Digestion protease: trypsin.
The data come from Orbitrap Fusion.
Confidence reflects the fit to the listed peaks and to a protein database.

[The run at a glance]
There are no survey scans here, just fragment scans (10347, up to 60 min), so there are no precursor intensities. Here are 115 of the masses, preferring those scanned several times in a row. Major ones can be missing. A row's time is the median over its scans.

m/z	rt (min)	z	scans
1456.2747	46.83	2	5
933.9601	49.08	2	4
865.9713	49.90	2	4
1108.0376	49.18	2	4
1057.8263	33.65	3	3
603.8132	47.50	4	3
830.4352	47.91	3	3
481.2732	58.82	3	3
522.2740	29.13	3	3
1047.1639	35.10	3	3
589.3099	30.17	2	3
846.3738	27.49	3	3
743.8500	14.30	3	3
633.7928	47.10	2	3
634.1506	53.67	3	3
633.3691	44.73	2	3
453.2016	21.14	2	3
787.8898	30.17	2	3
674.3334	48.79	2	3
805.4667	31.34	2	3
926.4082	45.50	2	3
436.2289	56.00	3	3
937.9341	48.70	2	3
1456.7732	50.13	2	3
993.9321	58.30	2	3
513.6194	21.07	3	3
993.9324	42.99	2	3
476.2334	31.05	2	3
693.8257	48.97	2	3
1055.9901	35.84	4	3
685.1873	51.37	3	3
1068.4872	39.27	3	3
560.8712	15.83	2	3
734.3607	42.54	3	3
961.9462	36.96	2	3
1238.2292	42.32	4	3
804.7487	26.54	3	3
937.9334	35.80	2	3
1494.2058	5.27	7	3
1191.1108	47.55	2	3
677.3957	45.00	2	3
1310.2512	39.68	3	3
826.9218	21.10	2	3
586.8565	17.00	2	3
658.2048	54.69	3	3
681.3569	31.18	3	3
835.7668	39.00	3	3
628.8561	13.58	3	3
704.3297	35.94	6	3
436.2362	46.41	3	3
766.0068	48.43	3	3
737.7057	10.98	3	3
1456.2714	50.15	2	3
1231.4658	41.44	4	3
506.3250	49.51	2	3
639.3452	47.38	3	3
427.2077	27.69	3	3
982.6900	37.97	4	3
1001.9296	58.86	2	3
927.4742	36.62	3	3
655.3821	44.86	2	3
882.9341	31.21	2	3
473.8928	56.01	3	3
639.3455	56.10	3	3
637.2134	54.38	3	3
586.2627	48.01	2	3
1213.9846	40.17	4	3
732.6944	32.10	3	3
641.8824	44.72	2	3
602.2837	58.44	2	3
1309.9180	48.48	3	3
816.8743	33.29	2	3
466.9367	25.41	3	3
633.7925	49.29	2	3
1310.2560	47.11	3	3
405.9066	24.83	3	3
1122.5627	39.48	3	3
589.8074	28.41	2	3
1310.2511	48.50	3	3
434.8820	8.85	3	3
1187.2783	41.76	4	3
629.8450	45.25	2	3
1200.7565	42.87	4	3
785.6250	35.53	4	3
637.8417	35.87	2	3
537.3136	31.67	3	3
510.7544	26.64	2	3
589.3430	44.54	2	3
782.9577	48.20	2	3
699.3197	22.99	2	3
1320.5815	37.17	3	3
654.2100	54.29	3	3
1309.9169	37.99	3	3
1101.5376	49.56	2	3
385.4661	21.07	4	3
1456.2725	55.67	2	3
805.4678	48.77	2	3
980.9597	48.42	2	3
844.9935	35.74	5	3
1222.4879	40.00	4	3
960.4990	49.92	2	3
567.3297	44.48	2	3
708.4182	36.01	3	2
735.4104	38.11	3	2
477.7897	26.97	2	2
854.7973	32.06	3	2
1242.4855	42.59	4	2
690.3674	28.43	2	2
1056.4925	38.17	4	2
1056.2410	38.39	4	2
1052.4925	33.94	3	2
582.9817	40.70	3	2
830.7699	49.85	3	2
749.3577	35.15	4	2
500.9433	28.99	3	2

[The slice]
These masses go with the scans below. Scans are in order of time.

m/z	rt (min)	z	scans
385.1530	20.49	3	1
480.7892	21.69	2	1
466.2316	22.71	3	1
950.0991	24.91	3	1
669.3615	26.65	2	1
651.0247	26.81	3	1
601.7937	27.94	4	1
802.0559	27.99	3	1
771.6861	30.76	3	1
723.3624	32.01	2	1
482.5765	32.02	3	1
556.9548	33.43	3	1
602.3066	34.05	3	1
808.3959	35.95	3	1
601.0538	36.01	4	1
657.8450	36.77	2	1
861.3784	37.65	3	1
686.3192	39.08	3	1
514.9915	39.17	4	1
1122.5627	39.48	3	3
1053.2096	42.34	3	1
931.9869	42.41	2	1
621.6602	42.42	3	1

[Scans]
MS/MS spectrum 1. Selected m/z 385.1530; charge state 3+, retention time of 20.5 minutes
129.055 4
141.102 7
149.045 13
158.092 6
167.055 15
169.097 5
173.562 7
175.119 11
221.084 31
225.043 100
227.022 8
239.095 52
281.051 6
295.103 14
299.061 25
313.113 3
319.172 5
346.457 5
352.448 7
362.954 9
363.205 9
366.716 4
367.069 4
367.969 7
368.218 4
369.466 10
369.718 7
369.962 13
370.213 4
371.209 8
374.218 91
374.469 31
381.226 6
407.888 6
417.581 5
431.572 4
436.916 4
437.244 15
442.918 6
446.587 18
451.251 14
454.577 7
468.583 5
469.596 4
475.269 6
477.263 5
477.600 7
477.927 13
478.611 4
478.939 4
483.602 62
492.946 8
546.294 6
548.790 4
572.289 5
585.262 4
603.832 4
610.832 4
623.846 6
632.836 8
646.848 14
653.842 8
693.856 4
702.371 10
Top candidate: unknown

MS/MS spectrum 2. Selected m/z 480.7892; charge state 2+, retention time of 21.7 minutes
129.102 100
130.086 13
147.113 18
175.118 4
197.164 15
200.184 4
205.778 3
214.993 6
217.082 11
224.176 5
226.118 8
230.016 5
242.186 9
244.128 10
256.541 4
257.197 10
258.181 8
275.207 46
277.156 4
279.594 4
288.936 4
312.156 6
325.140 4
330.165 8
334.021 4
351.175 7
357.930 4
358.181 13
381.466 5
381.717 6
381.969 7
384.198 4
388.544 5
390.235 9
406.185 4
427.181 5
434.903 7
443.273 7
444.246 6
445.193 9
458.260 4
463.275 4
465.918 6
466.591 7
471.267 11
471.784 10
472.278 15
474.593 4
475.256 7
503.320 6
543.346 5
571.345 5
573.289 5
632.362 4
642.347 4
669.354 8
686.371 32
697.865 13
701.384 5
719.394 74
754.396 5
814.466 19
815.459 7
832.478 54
Top candidate: KLSEIDKK - high, 99%
Peak identities:
y1-H2O+	129.102
y6+	719.394
y7+	832.478
y2+	275.207
b6+	686.371
b7+	814.466
y1+	147.113
precursor-NH3++	472.278
y1-NH3+	130.086
SE internal	217.082
DK internal	244.128
y2-H2O+	257.197
precursor-H2O++	471.784
SEID internal	445.193
y3+	390.235
b2+	242.186
y2-NH3+	258.181
LSE internal	330.165
y4+	503.320
LSE-H2O internal	312.156
a5+	543.346
b5+	571.345
y6-H2O+	701.384
b2-H2O+	224.176
b4+	458.260
y5+	632.362

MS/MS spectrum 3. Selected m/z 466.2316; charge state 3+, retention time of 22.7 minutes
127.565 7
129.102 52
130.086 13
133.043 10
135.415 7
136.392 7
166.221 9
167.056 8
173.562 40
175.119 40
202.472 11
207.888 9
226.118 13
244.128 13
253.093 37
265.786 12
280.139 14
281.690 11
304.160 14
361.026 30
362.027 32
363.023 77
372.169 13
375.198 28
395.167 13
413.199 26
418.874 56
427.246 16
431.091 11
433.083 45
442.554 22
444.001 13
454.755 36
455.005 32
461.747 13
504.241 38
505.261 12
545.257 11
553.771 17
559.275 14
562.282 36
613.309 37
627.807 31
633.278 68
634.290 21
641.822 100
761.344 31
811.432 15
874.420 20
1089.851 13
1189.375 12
Top candidate: AAHDKLQEEAER - high, 99%
Peak identities:
y5+	633.278
y10+++	418.874
y1+	175.119
y4+	504.241
y6+	761.344
y10++	627.807
y3+	375.198
y11+++	442.554
y7+	874.420
b3+	280.139
y2+	304.160
y9++	559.275
b4+	395.167
y6-H2O++	372.169

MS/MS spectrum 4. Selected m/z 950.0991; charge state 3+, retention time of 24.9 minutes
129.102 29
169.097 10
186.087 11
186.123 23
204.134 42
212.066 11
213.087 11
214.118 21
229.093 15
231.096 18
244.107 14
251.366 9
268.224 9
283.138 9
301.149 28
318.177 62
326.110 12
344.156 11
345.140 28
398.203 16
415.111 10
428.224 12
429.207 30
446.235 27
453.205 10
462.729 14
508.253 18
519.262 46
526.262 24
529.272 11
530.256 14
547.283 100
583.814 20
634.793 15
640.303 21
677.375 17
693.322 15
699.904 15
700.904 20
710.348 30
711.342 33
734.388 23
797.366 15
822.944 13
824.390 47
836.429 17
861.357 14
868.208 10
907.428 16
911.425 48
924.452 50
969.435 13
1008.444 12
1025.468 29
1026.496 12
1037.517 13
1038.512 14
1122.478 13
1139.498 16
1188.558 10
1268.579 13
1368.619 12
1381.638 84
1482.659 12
Top candidate: GPDKQNANVTENVNNNNNSNYTQNGK - high, 99%
Peak identities:
y5+	547.283
y3+	318.177
b9+	924.452
y8+	911.425
y7+	824.390
y2+	204.134
b7+	711.342
y4-NH3+	429.207
y6+	710.348
y1-H2O+	129.102
y9+	1025.468
TEN internal	345.140
y3-NH3+	301.149
y4+	446.235
b5+	526.262
y2-H2O+	186.123
NV internal	214.118
b6+	640.303
b5-H2O+	508.253
TE internal	231.096
b4+	398.203
b9-NH3+	907.428
y10+	1139.498
b12++	634.793
NN internal	229.093
b9++	462.729
y5-NH3+	530.256
b12+	1268.579
y10-NH3+	1122.478
b18++	969.435
y9-NH3+	1008.444
y4-H2O+	428.224
PD internal	213.087
y5-H2O+	529.272
NA internal	186.087
TQN internal	344.156

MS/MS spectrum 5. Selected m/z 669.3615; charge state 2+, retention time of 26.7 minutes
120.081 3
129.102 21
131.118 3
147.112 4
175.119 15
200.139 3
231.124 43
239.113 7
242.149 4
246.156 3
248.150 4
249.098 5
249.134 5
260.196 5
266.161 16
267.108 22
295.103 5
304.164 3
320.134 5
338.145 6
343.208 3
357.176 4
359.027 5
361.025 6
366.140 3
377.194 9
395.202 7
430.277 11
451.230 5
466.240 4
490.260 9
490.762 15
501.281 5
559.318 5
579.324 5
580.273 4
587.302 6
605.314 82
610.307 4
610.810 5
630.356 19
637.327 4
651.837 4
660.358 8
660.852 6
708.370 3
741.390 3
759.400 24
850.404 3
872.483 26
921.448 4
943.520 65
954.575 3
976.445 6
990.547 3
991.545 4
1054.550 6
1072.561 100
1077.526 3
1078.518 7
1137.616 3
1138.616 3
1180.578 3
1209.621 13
Top candidate: KHEALEAELAAR - high, 99%
Peak identities:
y10+	1072.561
y11++	605.314
y9+	943.520
y8+	872.483
y7+	759.400
HE internal	267.108
y6+	630.356
b2+	266.161
y1+	175.119
y11+	1209.621
y4+	430.277
b3-H2O+	377.194
precursor-H2O++	660.358
b3+	395.202
HE-CO internal	239.113
precursor-NH3++	660.852
y10-H2O+	1054.550
HEA internal	338.145
HEA-H2O internal	320.134
b2-NH3+	249.134
HE-H2O internal	249.098
HEAL internal	451.230
y5+	559.318
b5+	579.324
b4+	466.240
b2-H2O+	248.150
b6+	708.370
y2+	246.156
y7-H2O+	741.390

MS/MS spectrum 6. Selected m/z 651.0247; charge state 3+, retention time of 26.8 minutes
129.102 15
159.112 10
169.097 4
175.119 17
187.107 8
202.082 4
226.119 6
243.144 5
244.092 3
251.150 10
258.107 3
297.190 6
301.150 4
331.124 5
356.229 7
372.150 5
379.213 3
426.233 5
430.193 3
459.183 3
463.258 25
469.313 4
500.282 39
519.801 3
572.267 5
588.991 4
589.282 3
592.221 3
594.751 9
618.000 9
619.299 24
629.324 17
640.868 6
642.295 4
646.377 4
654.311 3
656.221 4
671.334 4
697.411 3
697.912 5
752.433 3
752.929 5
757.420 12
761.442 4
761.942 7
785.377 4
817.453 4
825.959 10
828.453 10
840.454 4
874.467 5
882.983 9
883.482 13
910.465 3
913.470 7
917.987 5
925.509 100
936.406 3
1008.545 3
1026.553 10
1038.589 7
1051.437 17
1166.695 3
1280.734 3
Top candidate: VSNEQLNKIPAKEPVER - high, 99%
Peak identities:
y8+	925.509
y4+	500.282
y8++	463.258
y5+	629.324
y1+	175.119
y15++ iso1	883.482
y6+	757.420
y14++	825.959
a2+	159.112
b9+	1026.553
y7+	828.453
y15++	882.983
y16+++	618.000
b2+	187.107
y9+	1038.589
y13++ iso1	761.942
b8+	913.470
LNK internal	356.229
y11++	640.868
PAK internal	297.190
NK internal	243.144
SNE internal	331.124
PAKE internal	426.233
NEQ internal	372.150
y16-NH3++	917.987
y15-NH3++	874.467
y13-NH3++	752.929
y13++	761.442
b6+	671.334
y14-NH3++	817.453
LNKI internal	469.313
b2-H2O+	169.097
SN internal	202.082
y15+++	588.991
b7+	785.377
b3+	301.150
EQ internal	258.107
NE internal	244.092
y13-H2O++	752.433
y11+	1280.734
SNEQ internal	459.183
y9++	519.801
y6++	379.213
b4+	430.193
y12++	697.411
b6-NH3+	654.311
b9-H2O+	1008.545
y10+	1166.695

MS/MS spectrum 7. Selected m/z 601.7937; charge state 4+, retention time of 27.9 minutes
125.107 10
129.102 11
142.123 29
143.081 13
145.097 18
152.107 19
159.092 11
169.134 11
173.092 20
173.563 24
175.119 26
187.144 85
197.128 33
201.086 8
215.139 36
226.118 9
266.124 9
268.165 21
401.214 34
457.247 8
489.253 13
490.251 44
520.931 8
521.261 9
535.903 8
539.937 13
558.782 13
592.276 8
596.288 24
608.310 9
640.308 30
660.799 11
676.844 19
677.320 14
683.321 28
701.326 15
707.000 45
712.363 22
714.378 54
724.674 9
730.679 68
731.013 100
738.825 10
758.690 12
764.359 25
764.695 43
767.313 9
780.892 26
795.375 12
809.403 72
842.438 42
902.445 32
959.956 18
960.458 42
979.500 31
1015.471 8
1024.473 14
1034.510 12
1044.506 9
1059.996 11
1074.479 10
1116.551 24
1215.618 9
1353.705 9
Top candidate: LTAAEDWGHAHVHHQLAEPER - high, 99%
Peak identities:
y19+++ iso1	731.013
a2+	187.144
y14++	809.403
y19+++	730.679
y6+	714.378
y18+++	707.000
y8++	490.251
y20+++ iso1	764.695
y7+	842.438
y16++ iso1	960.458
b2+	215.139
y3+	401.214
b2-H2O+	197.128
b16++	902.445
y8+	979.500
y16+++	640.308
y17+++	683.321
y1+	175.119
y13++	780.892
y20+++	764.359
y9+	1116.551
y12++	712.363
b3-H2O+	268.165
TA internal	173.092
y11++	676.844
y16++	959.956
TA-CO internal	145.097
y17++	1024.473
y9++	558.782
AA internal	143.081
y14+++	539.937
y18++	1059.996
imm(W)	159.092
y13+++ iso1	521.261
y10+	1215.618
y10++	608.310
HQ internal	266.124
AE internal	201.086
y13+++	520.931
y17-H2O++	1015.471

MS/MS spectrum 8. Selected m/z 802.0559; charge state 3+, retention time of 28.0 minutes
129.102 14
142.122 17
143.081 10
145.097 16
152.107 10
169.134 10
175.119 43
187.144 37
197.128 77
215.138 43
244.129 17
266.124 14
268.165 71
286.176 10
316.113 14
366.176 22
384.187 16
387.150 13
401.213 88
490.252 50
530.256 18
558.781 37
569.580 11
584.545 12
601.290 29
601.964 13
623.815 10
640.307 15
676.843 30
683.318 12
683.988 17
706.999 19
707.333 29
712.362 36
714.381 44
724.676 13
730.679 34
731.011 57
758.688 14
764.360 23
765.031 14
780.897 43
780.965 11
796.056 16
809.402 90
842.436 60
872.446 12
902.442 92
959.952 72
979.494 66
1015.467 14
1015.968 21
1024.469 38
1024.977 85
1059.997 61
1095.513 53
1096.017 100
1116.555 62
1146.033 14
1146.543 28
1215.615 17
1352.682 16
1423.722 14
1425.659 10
The same neutral mass as scan 7, in a different charge state and at about the same time. Recurring here: scan 7's y13++, y14++, y16++, y17++, y18++, y18+++, y19+++ and y20+++.
Top candidate: LTAAEDWGHAHVHHQLAEPER - high, 99%
Peak identities:
y19++ iso1	1096.017
b16++	902.442
y14++	809.402
y3+	401.213
y17++ iso1	1024.977
b2-H2O+	197.128
y16++	959.952
b3-H2O+	268.165
y8+	979.494
y9+	1116.555
y18++	1059.997
y7+	842.436
y19+++ iso1	731.011
y19++	1095.513
y8++	490.252
y6+	714.381
b2+	215.138
y1+	175.119
y13++	780.897
y17++	1024.469
a2+	187.144
y9++	558.781
y12++	712.362
y19+++	730.679
y11++	676.843
y18+++ iso1	707.333
y20++ iso1	1146.543
y20+++	764.360
y17-NH3++	1015.968
y18+++	706.999
y4+	530.256
TAA internal	244.129
y10+	1215.615
y3-NH3+	384.187
y11+	1352.682
precursor-H2O+++	796.056
y17-H2O++	1015.467
y12+	1423.722
y20++	1146.033
HQ internal	266.124
AED internal	316.113
AAED internal	387.150
b3+	286.176
AA internal	143.081
b13+	1425.659

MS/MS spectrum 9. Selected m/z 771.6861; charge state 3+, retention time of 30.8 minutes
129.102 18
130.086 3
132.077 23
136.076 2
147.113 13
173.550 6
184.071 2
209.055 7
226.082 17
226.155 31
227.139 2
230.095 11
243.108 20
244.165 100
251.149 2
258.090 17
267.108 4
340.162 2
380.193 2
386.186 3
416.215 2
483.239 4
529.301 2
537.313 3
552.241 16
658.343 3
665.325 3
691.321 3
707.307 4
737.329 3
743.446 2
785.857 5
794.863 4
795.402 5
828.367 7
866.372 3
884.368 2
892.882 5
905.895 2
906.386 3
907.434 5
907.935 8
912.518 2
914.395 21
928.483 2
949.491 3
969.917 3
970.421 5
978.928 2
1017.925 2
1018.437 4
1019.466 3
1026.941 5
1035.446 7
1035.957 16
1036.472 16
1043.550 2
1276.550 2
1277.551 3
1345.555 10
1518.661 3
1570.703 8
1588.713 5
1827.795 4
Top candidate: NQPC(+57.02)PKPEC(+57.02)MYLHELGDPK - high, 99%
Peak identities:
y2+	244.165
y2-H2O+	226.155
b2+	243.108
y1-H2O+	129.102
b2-NH3+	226.082
PC(+57.02) internal	258.090
y1+	147.113
PC(+57.02)-CO internal	230.095
y15++ iso1	907.935
y13-H2O+	1570.703
b13++	828.367
b17++	1035.446
y13-H2O++	785.857
y15++	907.434
b17-NH3++	1026.941
y13+	1588.713
b14++	892.882
y7+	795.402
PC(+57.02)PK internal	483.239
y13++	794.863
HE internal	267.108
b12+	1518.661
y6+	658.343
y12-H2O++	737.329
y1-NH3+	130.086
C(+57.02)PK internal	386.186
imm(Y)	136.076
LHE internal	380.193
y5+	529.301
y4+	416.215
b3+	340.162
b14-NH3++	884.368
LH internal	251.149
y2-NH3+	227.139
y16-NH3++	978.928

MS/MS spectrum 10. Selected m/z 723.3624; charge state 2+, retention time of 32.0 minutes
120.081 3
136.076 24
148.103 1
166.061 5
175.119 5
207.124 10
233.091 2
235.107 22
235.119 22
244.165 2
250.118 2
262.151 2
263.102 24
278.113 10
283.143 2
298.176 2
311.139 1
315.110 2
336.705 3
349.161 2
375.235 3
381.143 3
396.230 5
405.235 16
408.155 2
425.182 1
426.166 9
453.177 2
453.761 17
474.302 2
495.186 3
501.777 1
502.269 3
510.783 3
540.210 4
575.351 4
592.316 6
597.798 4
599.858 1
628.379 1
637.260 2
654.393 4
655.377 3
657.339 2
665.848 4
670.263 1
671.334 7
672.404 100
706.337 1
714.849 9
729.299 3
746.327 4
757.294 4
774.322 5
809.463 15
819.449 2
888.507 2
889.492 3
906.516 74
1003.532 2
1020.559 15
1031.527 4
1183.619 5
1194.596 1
Top candidate: DFYNPHPTVLSR - high, 99%
Peak identities:
y6+	672.404
y8+	906.516
imm(Y)	136.076
b2+	263.102
a2+	235.107
PH internal	235.119
y8++	453.761
y7++	405.235
y9+	1020.559
y7+	809.463
PH-CO internal	207.124
YN internal	278.113
b3+	426.166
precursor-NH3++	714.849
y10++	592.316
y10+	1183.619
y7-H2O++	396.230
b6+	774.322
y1+	175.119
b6-NH3+	757.294
y5+	575.351
y11++	665.848
b4+	540.210
a6+	746.327
y6-H2O+	654.393
y3+	375.235
y6-NH3+	655.377
y9++	510.783
imm(F)	120.081
y6++	336.705
y8-NH3+	889.492
y9-NH3++	502.269
y2+	262.151
b3-H2O+	408.155
YN-CO internal	250.118
y4+	474.302
b5+	637.260
y8-H2O+	888.507
y9-NH3+	1003.532
FY-CO internal	283.143
NPH internal	349.161
y11-NH3++	657.339
PTV internal	298.176
FY internal	311.139
FYN internal	425.182
y9-H2O++	501.777

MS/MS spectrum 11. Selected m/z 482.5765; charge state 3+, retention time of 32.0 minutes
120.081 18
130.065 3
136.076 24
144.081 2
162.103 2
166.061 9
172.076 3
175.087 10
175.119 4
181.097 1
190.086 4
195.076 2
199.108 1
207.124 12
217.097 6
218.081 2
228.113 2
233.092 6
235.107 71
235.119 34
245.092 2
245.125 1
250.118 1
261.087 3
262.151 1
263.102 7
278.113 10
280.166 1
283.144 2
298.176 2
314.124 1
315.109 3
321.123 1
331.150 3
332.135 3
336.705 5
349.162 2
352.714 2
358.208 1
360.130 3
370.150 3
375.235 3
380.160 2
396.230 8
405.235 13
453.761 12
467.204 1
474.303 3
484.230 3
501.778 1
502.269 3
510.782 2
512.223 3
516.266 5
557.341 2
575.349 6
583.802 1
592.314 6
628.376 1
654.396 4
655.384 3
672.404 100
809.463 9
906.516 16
Same neutral mass as scan 10, at another charge and at about the same time. Recurring here: scan 10's y6+, y6++, y7+, y7++, y8+, y8++, y9++ and y10++.
Top candidate: DFYNPHPTVLSR - high, 99%
Peak identities:
y6+	672.404
a2+	235.107
PH internal	235.119
imm(Y)	136.076
imm(F)	120.081
y8+	906.516
y7++	405.235
y8++	453.761
PH-CO internal	207.124
YN internal	278.113
y7+	809.463
y7-H2O++	396.230
b2+	263.102
y5+	575.349
y10++	592.314
y6++	336.705
y6-H2O+	654.396
y1+	175.119
y4+	474.303
y3+	375.235
y9-NH3++	502.269
YNPH internal	512.223
y9++	510.782
b2-H2O+	245.092
NPH internal	349.162
y5-H2O+	557.341
PTV internal	298.176
PT internal	199.108
YN-CO internal	250.118
PTV-H2O internal	280.166
y9-H2O++	501.778
PT-H2O internal	181.097
y10-NH3++	583.802
y2+	262.151
y2-NH3+	245.125
y3-NH3+	358.208

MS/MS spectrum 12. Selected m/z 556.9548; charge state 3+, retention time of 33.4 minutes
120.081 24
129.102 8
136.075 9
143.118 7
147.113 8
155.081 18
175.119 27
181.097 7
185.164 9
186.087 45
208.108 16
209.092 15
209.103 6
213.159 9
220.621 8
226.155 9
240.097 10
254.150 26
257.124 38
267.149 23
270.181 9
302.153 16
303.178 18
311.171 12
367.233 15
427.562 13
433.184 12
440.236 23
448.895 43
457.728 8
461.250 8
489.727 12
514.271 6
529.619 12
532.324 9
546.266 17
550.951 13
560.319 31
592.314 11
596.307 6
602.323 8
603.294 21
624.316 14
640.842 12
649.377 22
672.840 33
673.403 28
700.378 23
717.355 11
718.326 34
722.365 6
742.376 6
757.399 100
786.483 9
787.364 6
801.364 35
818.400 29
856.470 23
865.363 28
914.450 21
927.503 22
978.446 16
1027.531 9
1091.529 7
Top candidate: QPVPGVLLM(+15.99)DYHQR - high, 99%
Peak identities:
y11+++	448.895
y6-CH4SO+	801.364
y5+	718.326
y11++	672.840
b6-H2O+	560.319
b7-H2O+	673.403
y6+	865.363
y1+	175.119
VPG internal	254.150
y3+	440.236
y4+	603.294
y7-CH4SO+	914.450
y2+	303.178
y8++	546.266
y7+	978.446
y4++	302.153
b2-H2O+	208.108
PGVL internal	367.233
b2-NH3+	209.092
y10++	624.316
precursor-H2O+++	550.951
y7++	489.727
y6++	433.184
y11-CH4SO++	640.842
y10-CH4SO++	592.314
y8-CH4SO+	1027.531
b8-H2O+	786.483
imm(Y)	136.075
GVL internal	270.181
b5-H2O+	461.250
y7-CH4SO++	457.728
y3++	220.621
y8+	1091.529
y13+++	514.271

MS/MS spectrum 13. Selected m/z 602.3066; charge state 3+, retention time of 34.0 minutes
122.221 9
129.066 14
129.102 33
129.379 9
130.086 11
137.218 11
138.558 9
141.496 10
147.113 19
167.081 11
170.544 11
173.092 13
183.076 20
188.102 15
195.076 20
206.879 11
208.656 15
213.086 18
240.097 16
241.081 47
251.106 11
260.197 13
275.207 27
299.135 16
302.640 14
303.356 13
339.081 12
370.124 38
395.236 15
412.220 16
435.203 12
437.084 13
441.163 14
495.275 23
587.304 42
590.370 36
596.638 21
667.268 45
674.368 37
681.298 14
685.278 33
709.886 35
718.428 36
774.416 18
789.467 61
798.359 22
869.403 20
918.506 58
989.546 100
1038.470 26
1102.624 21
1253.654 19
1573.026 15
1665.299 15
Top candidate: QEEAGSTLAEAQAMLKK - high, 99%
Peak identities:
y9+	989.546
y7+	789.467
y8+	918.506
b2-NH3+	241.081
b3-NH3+	370.124
y13++	674.368
y6+	718.428
y5+	590.370
y14++	709.886
b7-H2O+	685.278
y1-H2O+	129.102
y2+	275.207
y9++	495.275
b8-H2O+	798.359
y10+	1102.624
precursor-NH3+++	596.638
b9-H2O+	869.403
y1+	147.113
b2-H2O+	240.097
y7++	395.236
b4-NH3+	441.163
AG internal	129.066
y1-NH3+	130.086

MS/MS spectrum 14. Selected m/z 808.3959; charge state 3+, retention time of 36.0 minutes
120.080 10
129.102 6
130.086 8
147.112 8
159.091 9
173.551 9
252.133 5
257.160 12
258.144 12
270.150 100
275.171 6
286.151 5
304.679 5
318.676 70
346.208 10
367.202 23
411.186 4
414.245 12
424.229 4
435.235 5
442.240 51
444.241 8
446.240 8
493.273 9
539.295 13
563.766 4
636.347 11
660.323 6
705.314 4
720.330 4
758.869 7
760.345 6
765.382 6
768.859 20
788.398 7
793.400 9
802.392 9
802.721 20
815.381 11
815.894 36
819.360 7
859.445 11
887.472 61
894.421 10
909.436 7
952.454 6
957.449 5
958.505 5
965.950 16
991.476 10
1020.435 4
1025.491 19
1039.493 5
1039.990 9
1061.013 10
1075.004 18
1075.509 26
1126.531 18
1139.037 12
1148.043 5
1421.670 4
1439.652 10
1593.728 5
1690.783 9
Top candidate: ERGVPPPPGPPSEPVDWNFAQK + a sodium ion in place of a proton (+21.982 Da) (site open) - fairly high, 90%
Peak identities:
b5++	270.150
b6++	318.676
b9+	887.472
b4+	442.240
b16++	815.894
b20++ iso1	1075.509
b7++	367.202
precursor-NH3+++	802.721
y13++	768.859
b20++	1075.004
b18++	965.950
b5+	539.295
b21++	1139.037
y2-NH3+	258.144
y2-H2O+	257.160
a4+	414.245
b6+	636.347
y12+	1439.652
y3+	346.208
y16++	894.421
imm(F)	120.080
y20-NH3++	1061.013
y18++	991.476
imm(W)	159.091
precursor-H2O+++	802.392
b19++ iso1	1039.990
y6+	793.400
y15+	1690.783
y4+	493.273
y1+	147.112
y1-NH3+	130.086
PPPPG internal	446.240
b9++	444.241
y1-H2O+	129.102
b13++	660.323
y13-NH3++	760.345
y21+++	765.382
y2+	275.171
b18-NH3++	957.449
PPG internal	252.133
y14+	1593.728
b2+	286.151
b19++	1039.493
b9-H2O++	435.235
y12++	720.330
b4-H2O+	424.229

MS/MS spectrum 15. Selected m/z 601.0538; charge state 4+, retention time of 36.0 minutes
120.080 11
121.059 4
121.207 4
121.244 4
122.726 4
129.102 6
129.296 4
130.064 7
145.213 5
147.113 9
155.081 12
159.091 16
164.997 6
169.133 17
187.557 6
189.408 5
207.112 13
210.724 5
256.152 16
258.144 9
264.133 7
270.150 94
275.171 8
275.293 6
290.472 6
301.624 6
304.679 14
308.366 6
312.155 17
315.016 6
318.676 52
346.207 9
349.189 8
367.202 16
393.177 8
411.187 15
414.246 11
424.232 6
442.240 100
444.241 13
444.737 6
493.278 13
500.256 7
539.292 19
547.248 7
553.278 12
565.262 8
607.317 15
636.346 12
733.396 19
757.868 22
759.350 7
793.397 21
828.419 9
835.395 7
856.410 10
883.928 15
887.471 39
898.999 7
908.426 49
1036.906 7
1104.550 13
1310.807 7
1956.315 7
Relative to scan 14, the neutral mass is about 21.98 Da lighter. The peaks in common include that scan's b7++, b9+, b9++, y1+, y2+, y3+, y4+ and y6+. Moved by the same mass, divided by the ion's charge: scan 14's y13++ to 757.868.
Top candidate: ERGVPPPPGPPSEPVDWNFAQK - high, 99%
Peak identities:
b4+	442.240
b5++	270.150
b6++	318.676
y7+	908.426
b9+	887.471
y13++	757.868
y6+	793.397
b7+	733.396
b5+	539.292
PVD internal	312.155
imm(W)	159.091
b7++	367.202
PPSE internal	411.187
y5+	607.317
b9++	444.241
y4+	493.278
y9+	1104.550
PG internal	155.081
b6+	636.346
imm(F)	120.080
a4+	414.246
y1+	147.113
y3+	346.207
y2-NH3+	258.144
y2+	275.171
PPPG internal	349.189
PGPPSE internal	565.262
PVDWNF internal	759.350
y1-H2O+	129.102
b4-H2O+	424.232

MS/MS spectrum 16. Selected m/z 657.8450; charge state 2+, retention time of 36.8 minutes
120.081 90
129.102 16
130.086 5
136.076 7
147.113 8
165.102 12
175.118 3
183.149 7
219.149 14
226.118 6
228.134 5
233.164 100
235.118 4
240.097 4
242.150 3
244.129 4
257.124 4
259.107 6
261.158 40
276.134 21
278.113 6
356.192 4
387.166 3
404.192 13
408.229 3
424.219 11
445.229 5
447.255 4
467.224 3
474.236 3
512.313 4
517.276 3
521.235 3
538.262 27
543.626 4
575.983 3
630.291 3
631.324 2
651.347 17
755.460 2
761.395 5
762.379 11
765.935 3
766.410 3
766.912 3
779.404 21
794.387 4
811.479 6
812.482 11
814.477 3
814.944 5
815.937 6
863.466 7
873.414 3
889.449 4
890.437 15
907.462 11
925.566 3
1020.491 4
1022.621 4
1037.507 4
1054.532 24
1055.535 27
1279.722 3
Top candidate: FIFQQINYNK - high, 99%
Peak identities:
a2+	233.164
imm(F)	120.081
b2+	261.158
y4+	538.262
b8+ iso1	1055.535
b8+	1054.532
y6+	779.404
FQ internal	276.134
y5+	651.347
y1-H2O+	129.102
y7-NH3+	890.437
FQQ internal	404.192
y7+	907.462
y3+	424.219
y6-NH3+	762.379
y1+	147.113
imm(Y)	136.076
NY internal	278.113
IN internal	228.134
y1-NH3+	130.086
QQ internal	257.124
b8-NH3+	1037.507
y2-NH3+	244.129
QIN internal	356.192
y4-NH3+	521.235
IFQQ internal	517.276
b3+	408.229
QI internal	242.150

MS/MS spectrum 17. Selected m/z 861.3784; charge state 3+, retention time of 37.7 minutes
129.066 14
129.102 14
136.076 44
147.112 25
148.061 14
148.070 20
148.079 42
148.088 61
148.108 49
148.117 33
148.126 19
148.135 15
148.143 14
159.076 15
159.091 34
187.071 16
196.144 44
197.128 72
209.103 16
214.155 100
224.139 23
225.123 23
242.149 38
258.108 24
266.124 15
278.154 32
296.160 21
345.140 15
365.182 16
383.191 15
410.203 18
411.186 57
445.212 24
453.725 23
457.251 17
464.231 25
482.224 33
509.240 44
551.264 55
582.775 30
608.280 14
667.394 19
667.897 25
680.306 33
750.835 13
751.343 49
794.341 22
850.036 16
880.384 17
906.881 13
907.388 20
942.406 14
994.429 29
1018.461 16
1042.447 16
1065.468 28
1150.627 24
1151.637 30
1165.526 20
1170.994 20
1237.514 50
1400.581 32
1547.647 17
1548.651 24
Top candidate: QLADAAEAHQFYGDANEAESWMK - high, 99%
Peak identities:
a2+	214.155
b4-NH3+	411.186
y4+	551.264
y11+	1237.514
y6+	751.343
imm(Y)	136.076
b10-H2O++	509.240
b2+	242.149
imm(W)	159.091
b5-NH3+	482.224
y5+	680.306
y2+	278.154
y12+	1400.581
b11-H2O++	582.775
y8+	994.429
y9+	1065.468
y1+	147.112
y3+	464.231
ADA internal	258.108
y13+ iso1	1548.651
b9-H2O++	445.212
b2-NH3+	225.123
b2-H2O+	224.139
b3-NH3+	296.160
b17-H2O++	907.388
y21++	1170.994
b11-NH3+	1165.526
b4-H2O+	410.203
y7+	880.384
y13+	1547.647
b10-NH3+	1018.461
AD internal	187.071
AH internal	209.103
y18++	1042.447
HQ internal	266.124
AD-CO internal	159.076
y1-H2O+	129.102
y16++	942.406
y15++	906.881

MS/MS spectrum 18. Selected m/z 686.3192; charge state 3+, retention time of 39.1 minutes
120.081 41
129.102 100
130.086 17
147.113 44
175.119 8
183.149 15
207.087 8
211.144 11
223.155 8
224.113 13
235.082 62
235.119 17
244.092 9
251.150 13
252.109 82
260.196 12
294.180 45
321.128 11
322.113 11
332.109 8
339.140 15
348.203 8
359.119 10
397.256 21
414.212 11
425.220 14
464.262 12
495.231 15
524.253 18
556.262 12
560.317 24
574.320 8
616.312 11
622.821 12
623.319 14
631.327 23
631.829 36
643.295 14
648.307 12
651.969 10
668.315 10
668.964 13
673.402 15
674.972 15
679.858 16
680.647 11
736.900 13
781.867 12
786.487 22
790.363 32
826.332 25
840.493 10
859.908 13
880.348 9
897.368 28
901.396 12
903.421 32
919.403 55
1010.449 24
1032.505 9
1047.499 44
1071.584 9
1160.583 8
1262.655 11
Top candidate: NHSGVSEDALKEFSMMFK - high, 99%
Peak identities:
y1-H2O+	129.102
b2+	252.109
b2-NH3+	235.082
y7+	919.403
y2+	294.180
y8+	1047.499
y1+	147.113
imm(F)	120.081
y16++	903.421
y6+	790.363
b9+	897.368
b8+	826.332
b10+	1010.449
y8++	524.253
y1-NH3+	130.086
b5+	495.231
b3+	339.140
y3+	425.220
y5+	643.295
a2+	224.113
y15++	859.908
y13++	781.867
y17+++	648.307
y7-H2O+	901.396
y4+	556.262
y10++	616.312
precursor-NH3+++	680.647
b3-NH3+	322.113
b3-H2O+	321.128
b9-NH3+	880.348
SED internal	332.109
y9+	1160.583

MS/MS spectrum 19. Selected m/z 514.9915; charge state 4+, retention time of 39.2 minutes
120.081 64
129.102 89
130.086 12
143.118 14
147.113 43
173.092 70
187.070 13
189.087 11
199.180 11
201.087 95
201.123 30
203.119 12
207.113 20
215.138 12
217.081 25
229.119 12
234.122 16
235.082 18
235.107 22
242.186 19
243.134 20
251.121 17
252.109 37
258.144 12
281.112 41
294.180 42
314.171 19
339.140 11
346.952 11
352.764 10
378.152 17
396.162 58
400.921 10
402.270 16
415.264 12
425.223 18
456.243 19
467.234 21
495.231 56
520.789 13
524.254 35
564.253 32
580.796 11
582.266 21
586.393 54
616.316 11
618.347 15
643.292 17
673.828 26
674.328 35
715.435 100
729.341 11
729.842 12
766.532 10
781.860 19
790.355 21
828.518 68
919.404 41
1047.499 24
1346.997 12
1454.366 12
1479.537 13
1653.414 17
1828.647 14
The same neutral mass as scan 18, in a different charge state and at about the same time. Recurring here: scan 18's y3+, y5+, y6+, y7+, y8+, y8++, y10++ and y13++.
Top candidate: NHSGVSEDALKEFSMMFK - high, 99%
Peak identities:
y1-H2O+	129.102
imm(F)	120.081
b4+	396.162
b5+	495.231
y1+	147.113
y2+	294.180
y7+	919.404
b2+	252.109
y8++	524.254
y11++ iso1	674.328
b6-H2O+	564.253
y11++	673.828
y8+	1047.499
b6+	582.266
a5+	467.234
y6+	790.355
y13++	781.860
b2-NH3+	235.082
y3+	425.223
y5+	643.292
b4-H2O+	378.152
y12-NH3++	729.842
y1-NH3+	130.086
b3+	339.140
y12-H2O++	729.341
y10++	616.316
y9++	580.796

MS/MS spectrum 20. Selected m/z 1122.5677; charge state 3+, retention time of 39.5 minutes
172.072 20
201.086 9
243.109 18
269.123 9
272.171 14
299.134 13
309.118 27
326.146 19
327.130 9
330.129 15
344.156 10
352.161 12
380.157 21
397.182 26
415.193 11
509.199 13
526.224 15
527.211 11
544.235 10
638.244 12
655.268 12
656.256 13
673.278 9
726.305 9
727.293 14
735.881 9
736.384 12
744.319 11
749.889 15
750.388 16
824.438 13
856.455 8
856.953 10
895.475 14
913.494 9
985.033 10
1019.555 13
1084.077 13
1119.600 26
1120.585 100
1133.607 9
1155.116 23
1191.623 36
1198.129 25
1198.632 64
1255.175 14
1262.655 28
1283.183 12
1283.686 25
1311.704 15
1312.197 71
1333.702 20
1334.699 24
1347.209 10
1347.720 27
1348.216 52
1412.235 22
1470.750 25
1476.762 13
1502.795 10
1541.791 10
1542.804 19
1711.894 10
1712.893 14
Top candidate: not identified

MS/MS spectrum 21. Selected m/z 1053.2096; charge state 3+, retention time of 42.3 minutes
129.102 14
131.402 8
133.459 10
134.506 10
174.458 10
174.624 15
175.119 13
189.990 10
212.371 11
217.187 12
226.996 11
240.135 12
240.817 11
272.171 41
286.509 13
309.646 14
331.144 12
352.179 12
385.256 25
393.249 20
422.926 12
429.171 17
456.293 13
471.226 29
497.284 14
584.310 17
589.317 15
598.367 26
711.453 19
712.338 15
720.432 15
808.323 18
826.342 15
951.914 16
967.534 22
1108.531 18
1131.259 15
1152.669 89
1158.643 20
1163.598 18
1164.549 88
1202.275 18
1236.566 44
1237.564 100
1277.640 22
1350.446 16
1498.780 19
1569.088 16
Top candidate: NNAENNSVPPVVVLDNSNQPSGSLLAAALPR - fairly high, 90%
Peak identities:
y12+	1152.669
y2+	272.171
y6+	598.367
y3+	385.256
VPPV internal	393.249
y7+	711.453
b4+	429.171
b8-NH3+	826.342
y1+	175.119
y4+	456.293

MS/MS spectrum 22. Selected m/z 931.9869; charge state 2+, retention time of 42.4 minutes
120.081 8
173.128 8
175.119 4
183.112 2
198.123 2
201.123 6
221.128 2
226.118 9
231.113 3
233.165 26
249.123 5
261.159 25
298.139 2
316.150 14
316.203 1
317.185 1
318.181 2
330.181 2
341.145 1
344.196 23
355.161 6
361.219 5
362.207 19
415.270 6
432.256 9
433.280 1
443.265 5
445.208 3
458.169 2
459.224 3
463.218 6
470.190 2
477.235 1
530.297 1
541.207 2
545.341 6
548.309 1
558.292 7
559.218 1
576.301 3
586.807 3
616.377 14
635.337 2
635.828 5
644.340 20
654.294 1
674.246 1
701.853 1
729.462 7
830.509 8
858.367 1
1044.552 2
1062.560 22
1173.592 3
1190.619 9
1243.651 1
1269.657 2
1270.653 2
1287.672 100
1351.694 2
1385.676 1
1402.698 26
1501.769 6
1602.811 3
Top candidate: LFTVDPQECTIALASVR - high, 99%
Peak identities:
y12+	1287.672
a2+	233.165
y13+	1402.698
b2+	261.159
b3-H2O+	344.196
y10+	1062.560
y12++	644.340
b3+	362.207
y6+	616.377
TVD internal	316.150
y4+	432.256
PQ internal	226.118
y11+	1190.619
imm(F)	120.081
TV-CO internal	173.128
y8+	830.509
b5-H2O+	558.292
y7+	729.462
y5+	545.341
PQE internal	355.161
FTVD internal	463.218
y14+	1501.769
TV internal	201.123
y3+	361.219
b4-H2O+	443.265
FT internal	249.123
y12-NH3++	635.828
y1+	175.119
b5+	576.301
y11-NH3+	1173.592
y11-H2O++	586.807
y15+	1602.811
FT-H2O internal	231.113
y10-H2O+	1044.552
PQEC internal	458.169
y12-NH3+	1270.653
y12-H2O+	1269.657
DPQE internal	470.190
TV-H2O internal	183.112
FT-CO internal	221.128
TVD-H2O internal	298.139
y12-H2O++	635.337
PQ-CO internal	198.123
y13++	701.853
PQECT internal	559.218
DPQ internal	341.145
y13-NH3+	1385.676
a5+	548.309

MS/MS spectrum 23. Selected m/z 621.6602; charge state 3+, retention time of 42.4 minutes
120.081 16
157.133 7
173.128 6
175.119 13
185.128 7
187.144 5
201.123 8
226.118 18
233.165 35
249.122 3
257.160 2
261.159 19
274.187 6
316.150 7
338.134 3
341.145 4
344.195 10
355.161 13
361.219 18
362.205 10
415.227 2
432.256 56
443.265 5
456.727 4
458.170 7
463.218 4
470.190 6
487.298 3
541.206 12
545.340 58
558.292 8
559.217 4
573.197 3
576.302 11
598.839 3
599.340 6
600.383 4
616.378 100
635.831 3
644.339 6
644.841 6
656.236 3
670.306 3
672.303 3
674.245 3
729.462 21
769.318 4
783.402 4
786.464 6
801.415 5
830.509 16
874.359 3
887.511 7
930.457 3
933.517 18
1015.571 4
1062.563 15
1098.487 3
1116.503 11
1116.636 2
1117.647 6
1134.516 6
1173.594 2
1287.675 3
Same neutral mass as scan 22, at another charge and at about the same time. Shared peaks include that scan's y4+, y5+, y6+, y7+, y8+, y10+, y12+ and y12++.
Top candidate: LFTVDPQECTIALASVR - high, 99%
Peak identities:
y6+	616.378
y5+	545.340
y4+	432.256
a2+	233.165
y7+	729.462
b2+	261.159
y3+	361.219
y9+	933.517
PQ internal	226.118
imm(F)	120.081
y8+	830.509
y10+	1062.563
y1+	175.119
PQE internal	355.161
b10-H2O+	1116.503
b5+	576.302
b3-H2O+	344.195
b3+	362.205
TV internal	201.123
b5-H2O+	558.292
IA internal	185.128
PQEC internal	458.170
TVD internal	316.150
IA-CO internal	157.133
DPQE internal	470.190
b10+	1134.516
TV-CO internal	173.128
y2+	274.187
y12++ iso1	644.841
y12++	644.339
b7+	801.415
b4-H2O+	443.265
b7-H2O+	783.402
DPQ internal	341.145
PQECT internal	559.217
FTVD internal	463.218
b8+	930.457
y12-NH3++	635.831
PQECTI internal	672.303
FT internal	249.122
y12+	1287.675
y4-NH3+	415.227
y2-NH3+	257.160
y11-NH3+	1173.594

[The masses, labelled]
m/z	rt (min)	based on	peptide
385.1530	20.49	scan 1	unknown
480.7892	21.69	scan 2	KLSEIDKK
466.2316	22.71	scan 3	AAHDKLQEEAER
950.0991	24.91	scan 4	GPDKQNANVTENVNNNNNSNYTQNGK
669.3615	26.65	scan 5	KHEALEAELAAR
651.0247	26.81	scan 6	VSNEQLNKIPAKEPVER
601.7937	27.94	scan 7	LTAAEDWGHAHVHHQLAEPER
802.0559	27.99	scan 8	LTAAEDWGHAHVHHQLAEPER
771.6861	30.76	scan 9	NQPC(+57.02)PKPEC(+57.02)MYLHELGDPK
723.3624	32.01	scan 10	DFYNPHPTVLSR
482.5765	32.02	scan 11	DFYNPHPTVLSR
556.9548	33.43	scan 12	QPVPGVLLM(+15.99)DYHQR
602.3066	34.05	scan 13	QEEAGSTLAEAQAMLKK
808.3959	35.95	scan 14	ERGVPPPPGPPSEPVDWNFAQK with a sodium ion in place of a proton (+21.982 Da) (unlocalised)
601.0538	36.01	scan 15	ERGVPPPPGPPSEPVDWNFAQK
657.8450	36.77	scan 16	FIFQQINYNK
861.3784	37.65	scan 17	QLADAAEAHQFYGDANEAESWMK
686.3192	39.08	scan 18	NHSGVSEDALKEFSMMFK
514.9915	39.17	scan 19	NHSGVSEDALKEFSMMFK
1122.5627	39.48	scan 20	unknown
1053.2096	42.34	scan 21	NNAENNSVPPVVVLDNSNQPSGSLLAAALPR
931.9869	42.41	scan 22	LFTVDPQECTIALASVR
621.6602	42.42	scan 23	LFTVDPQECTIALASVR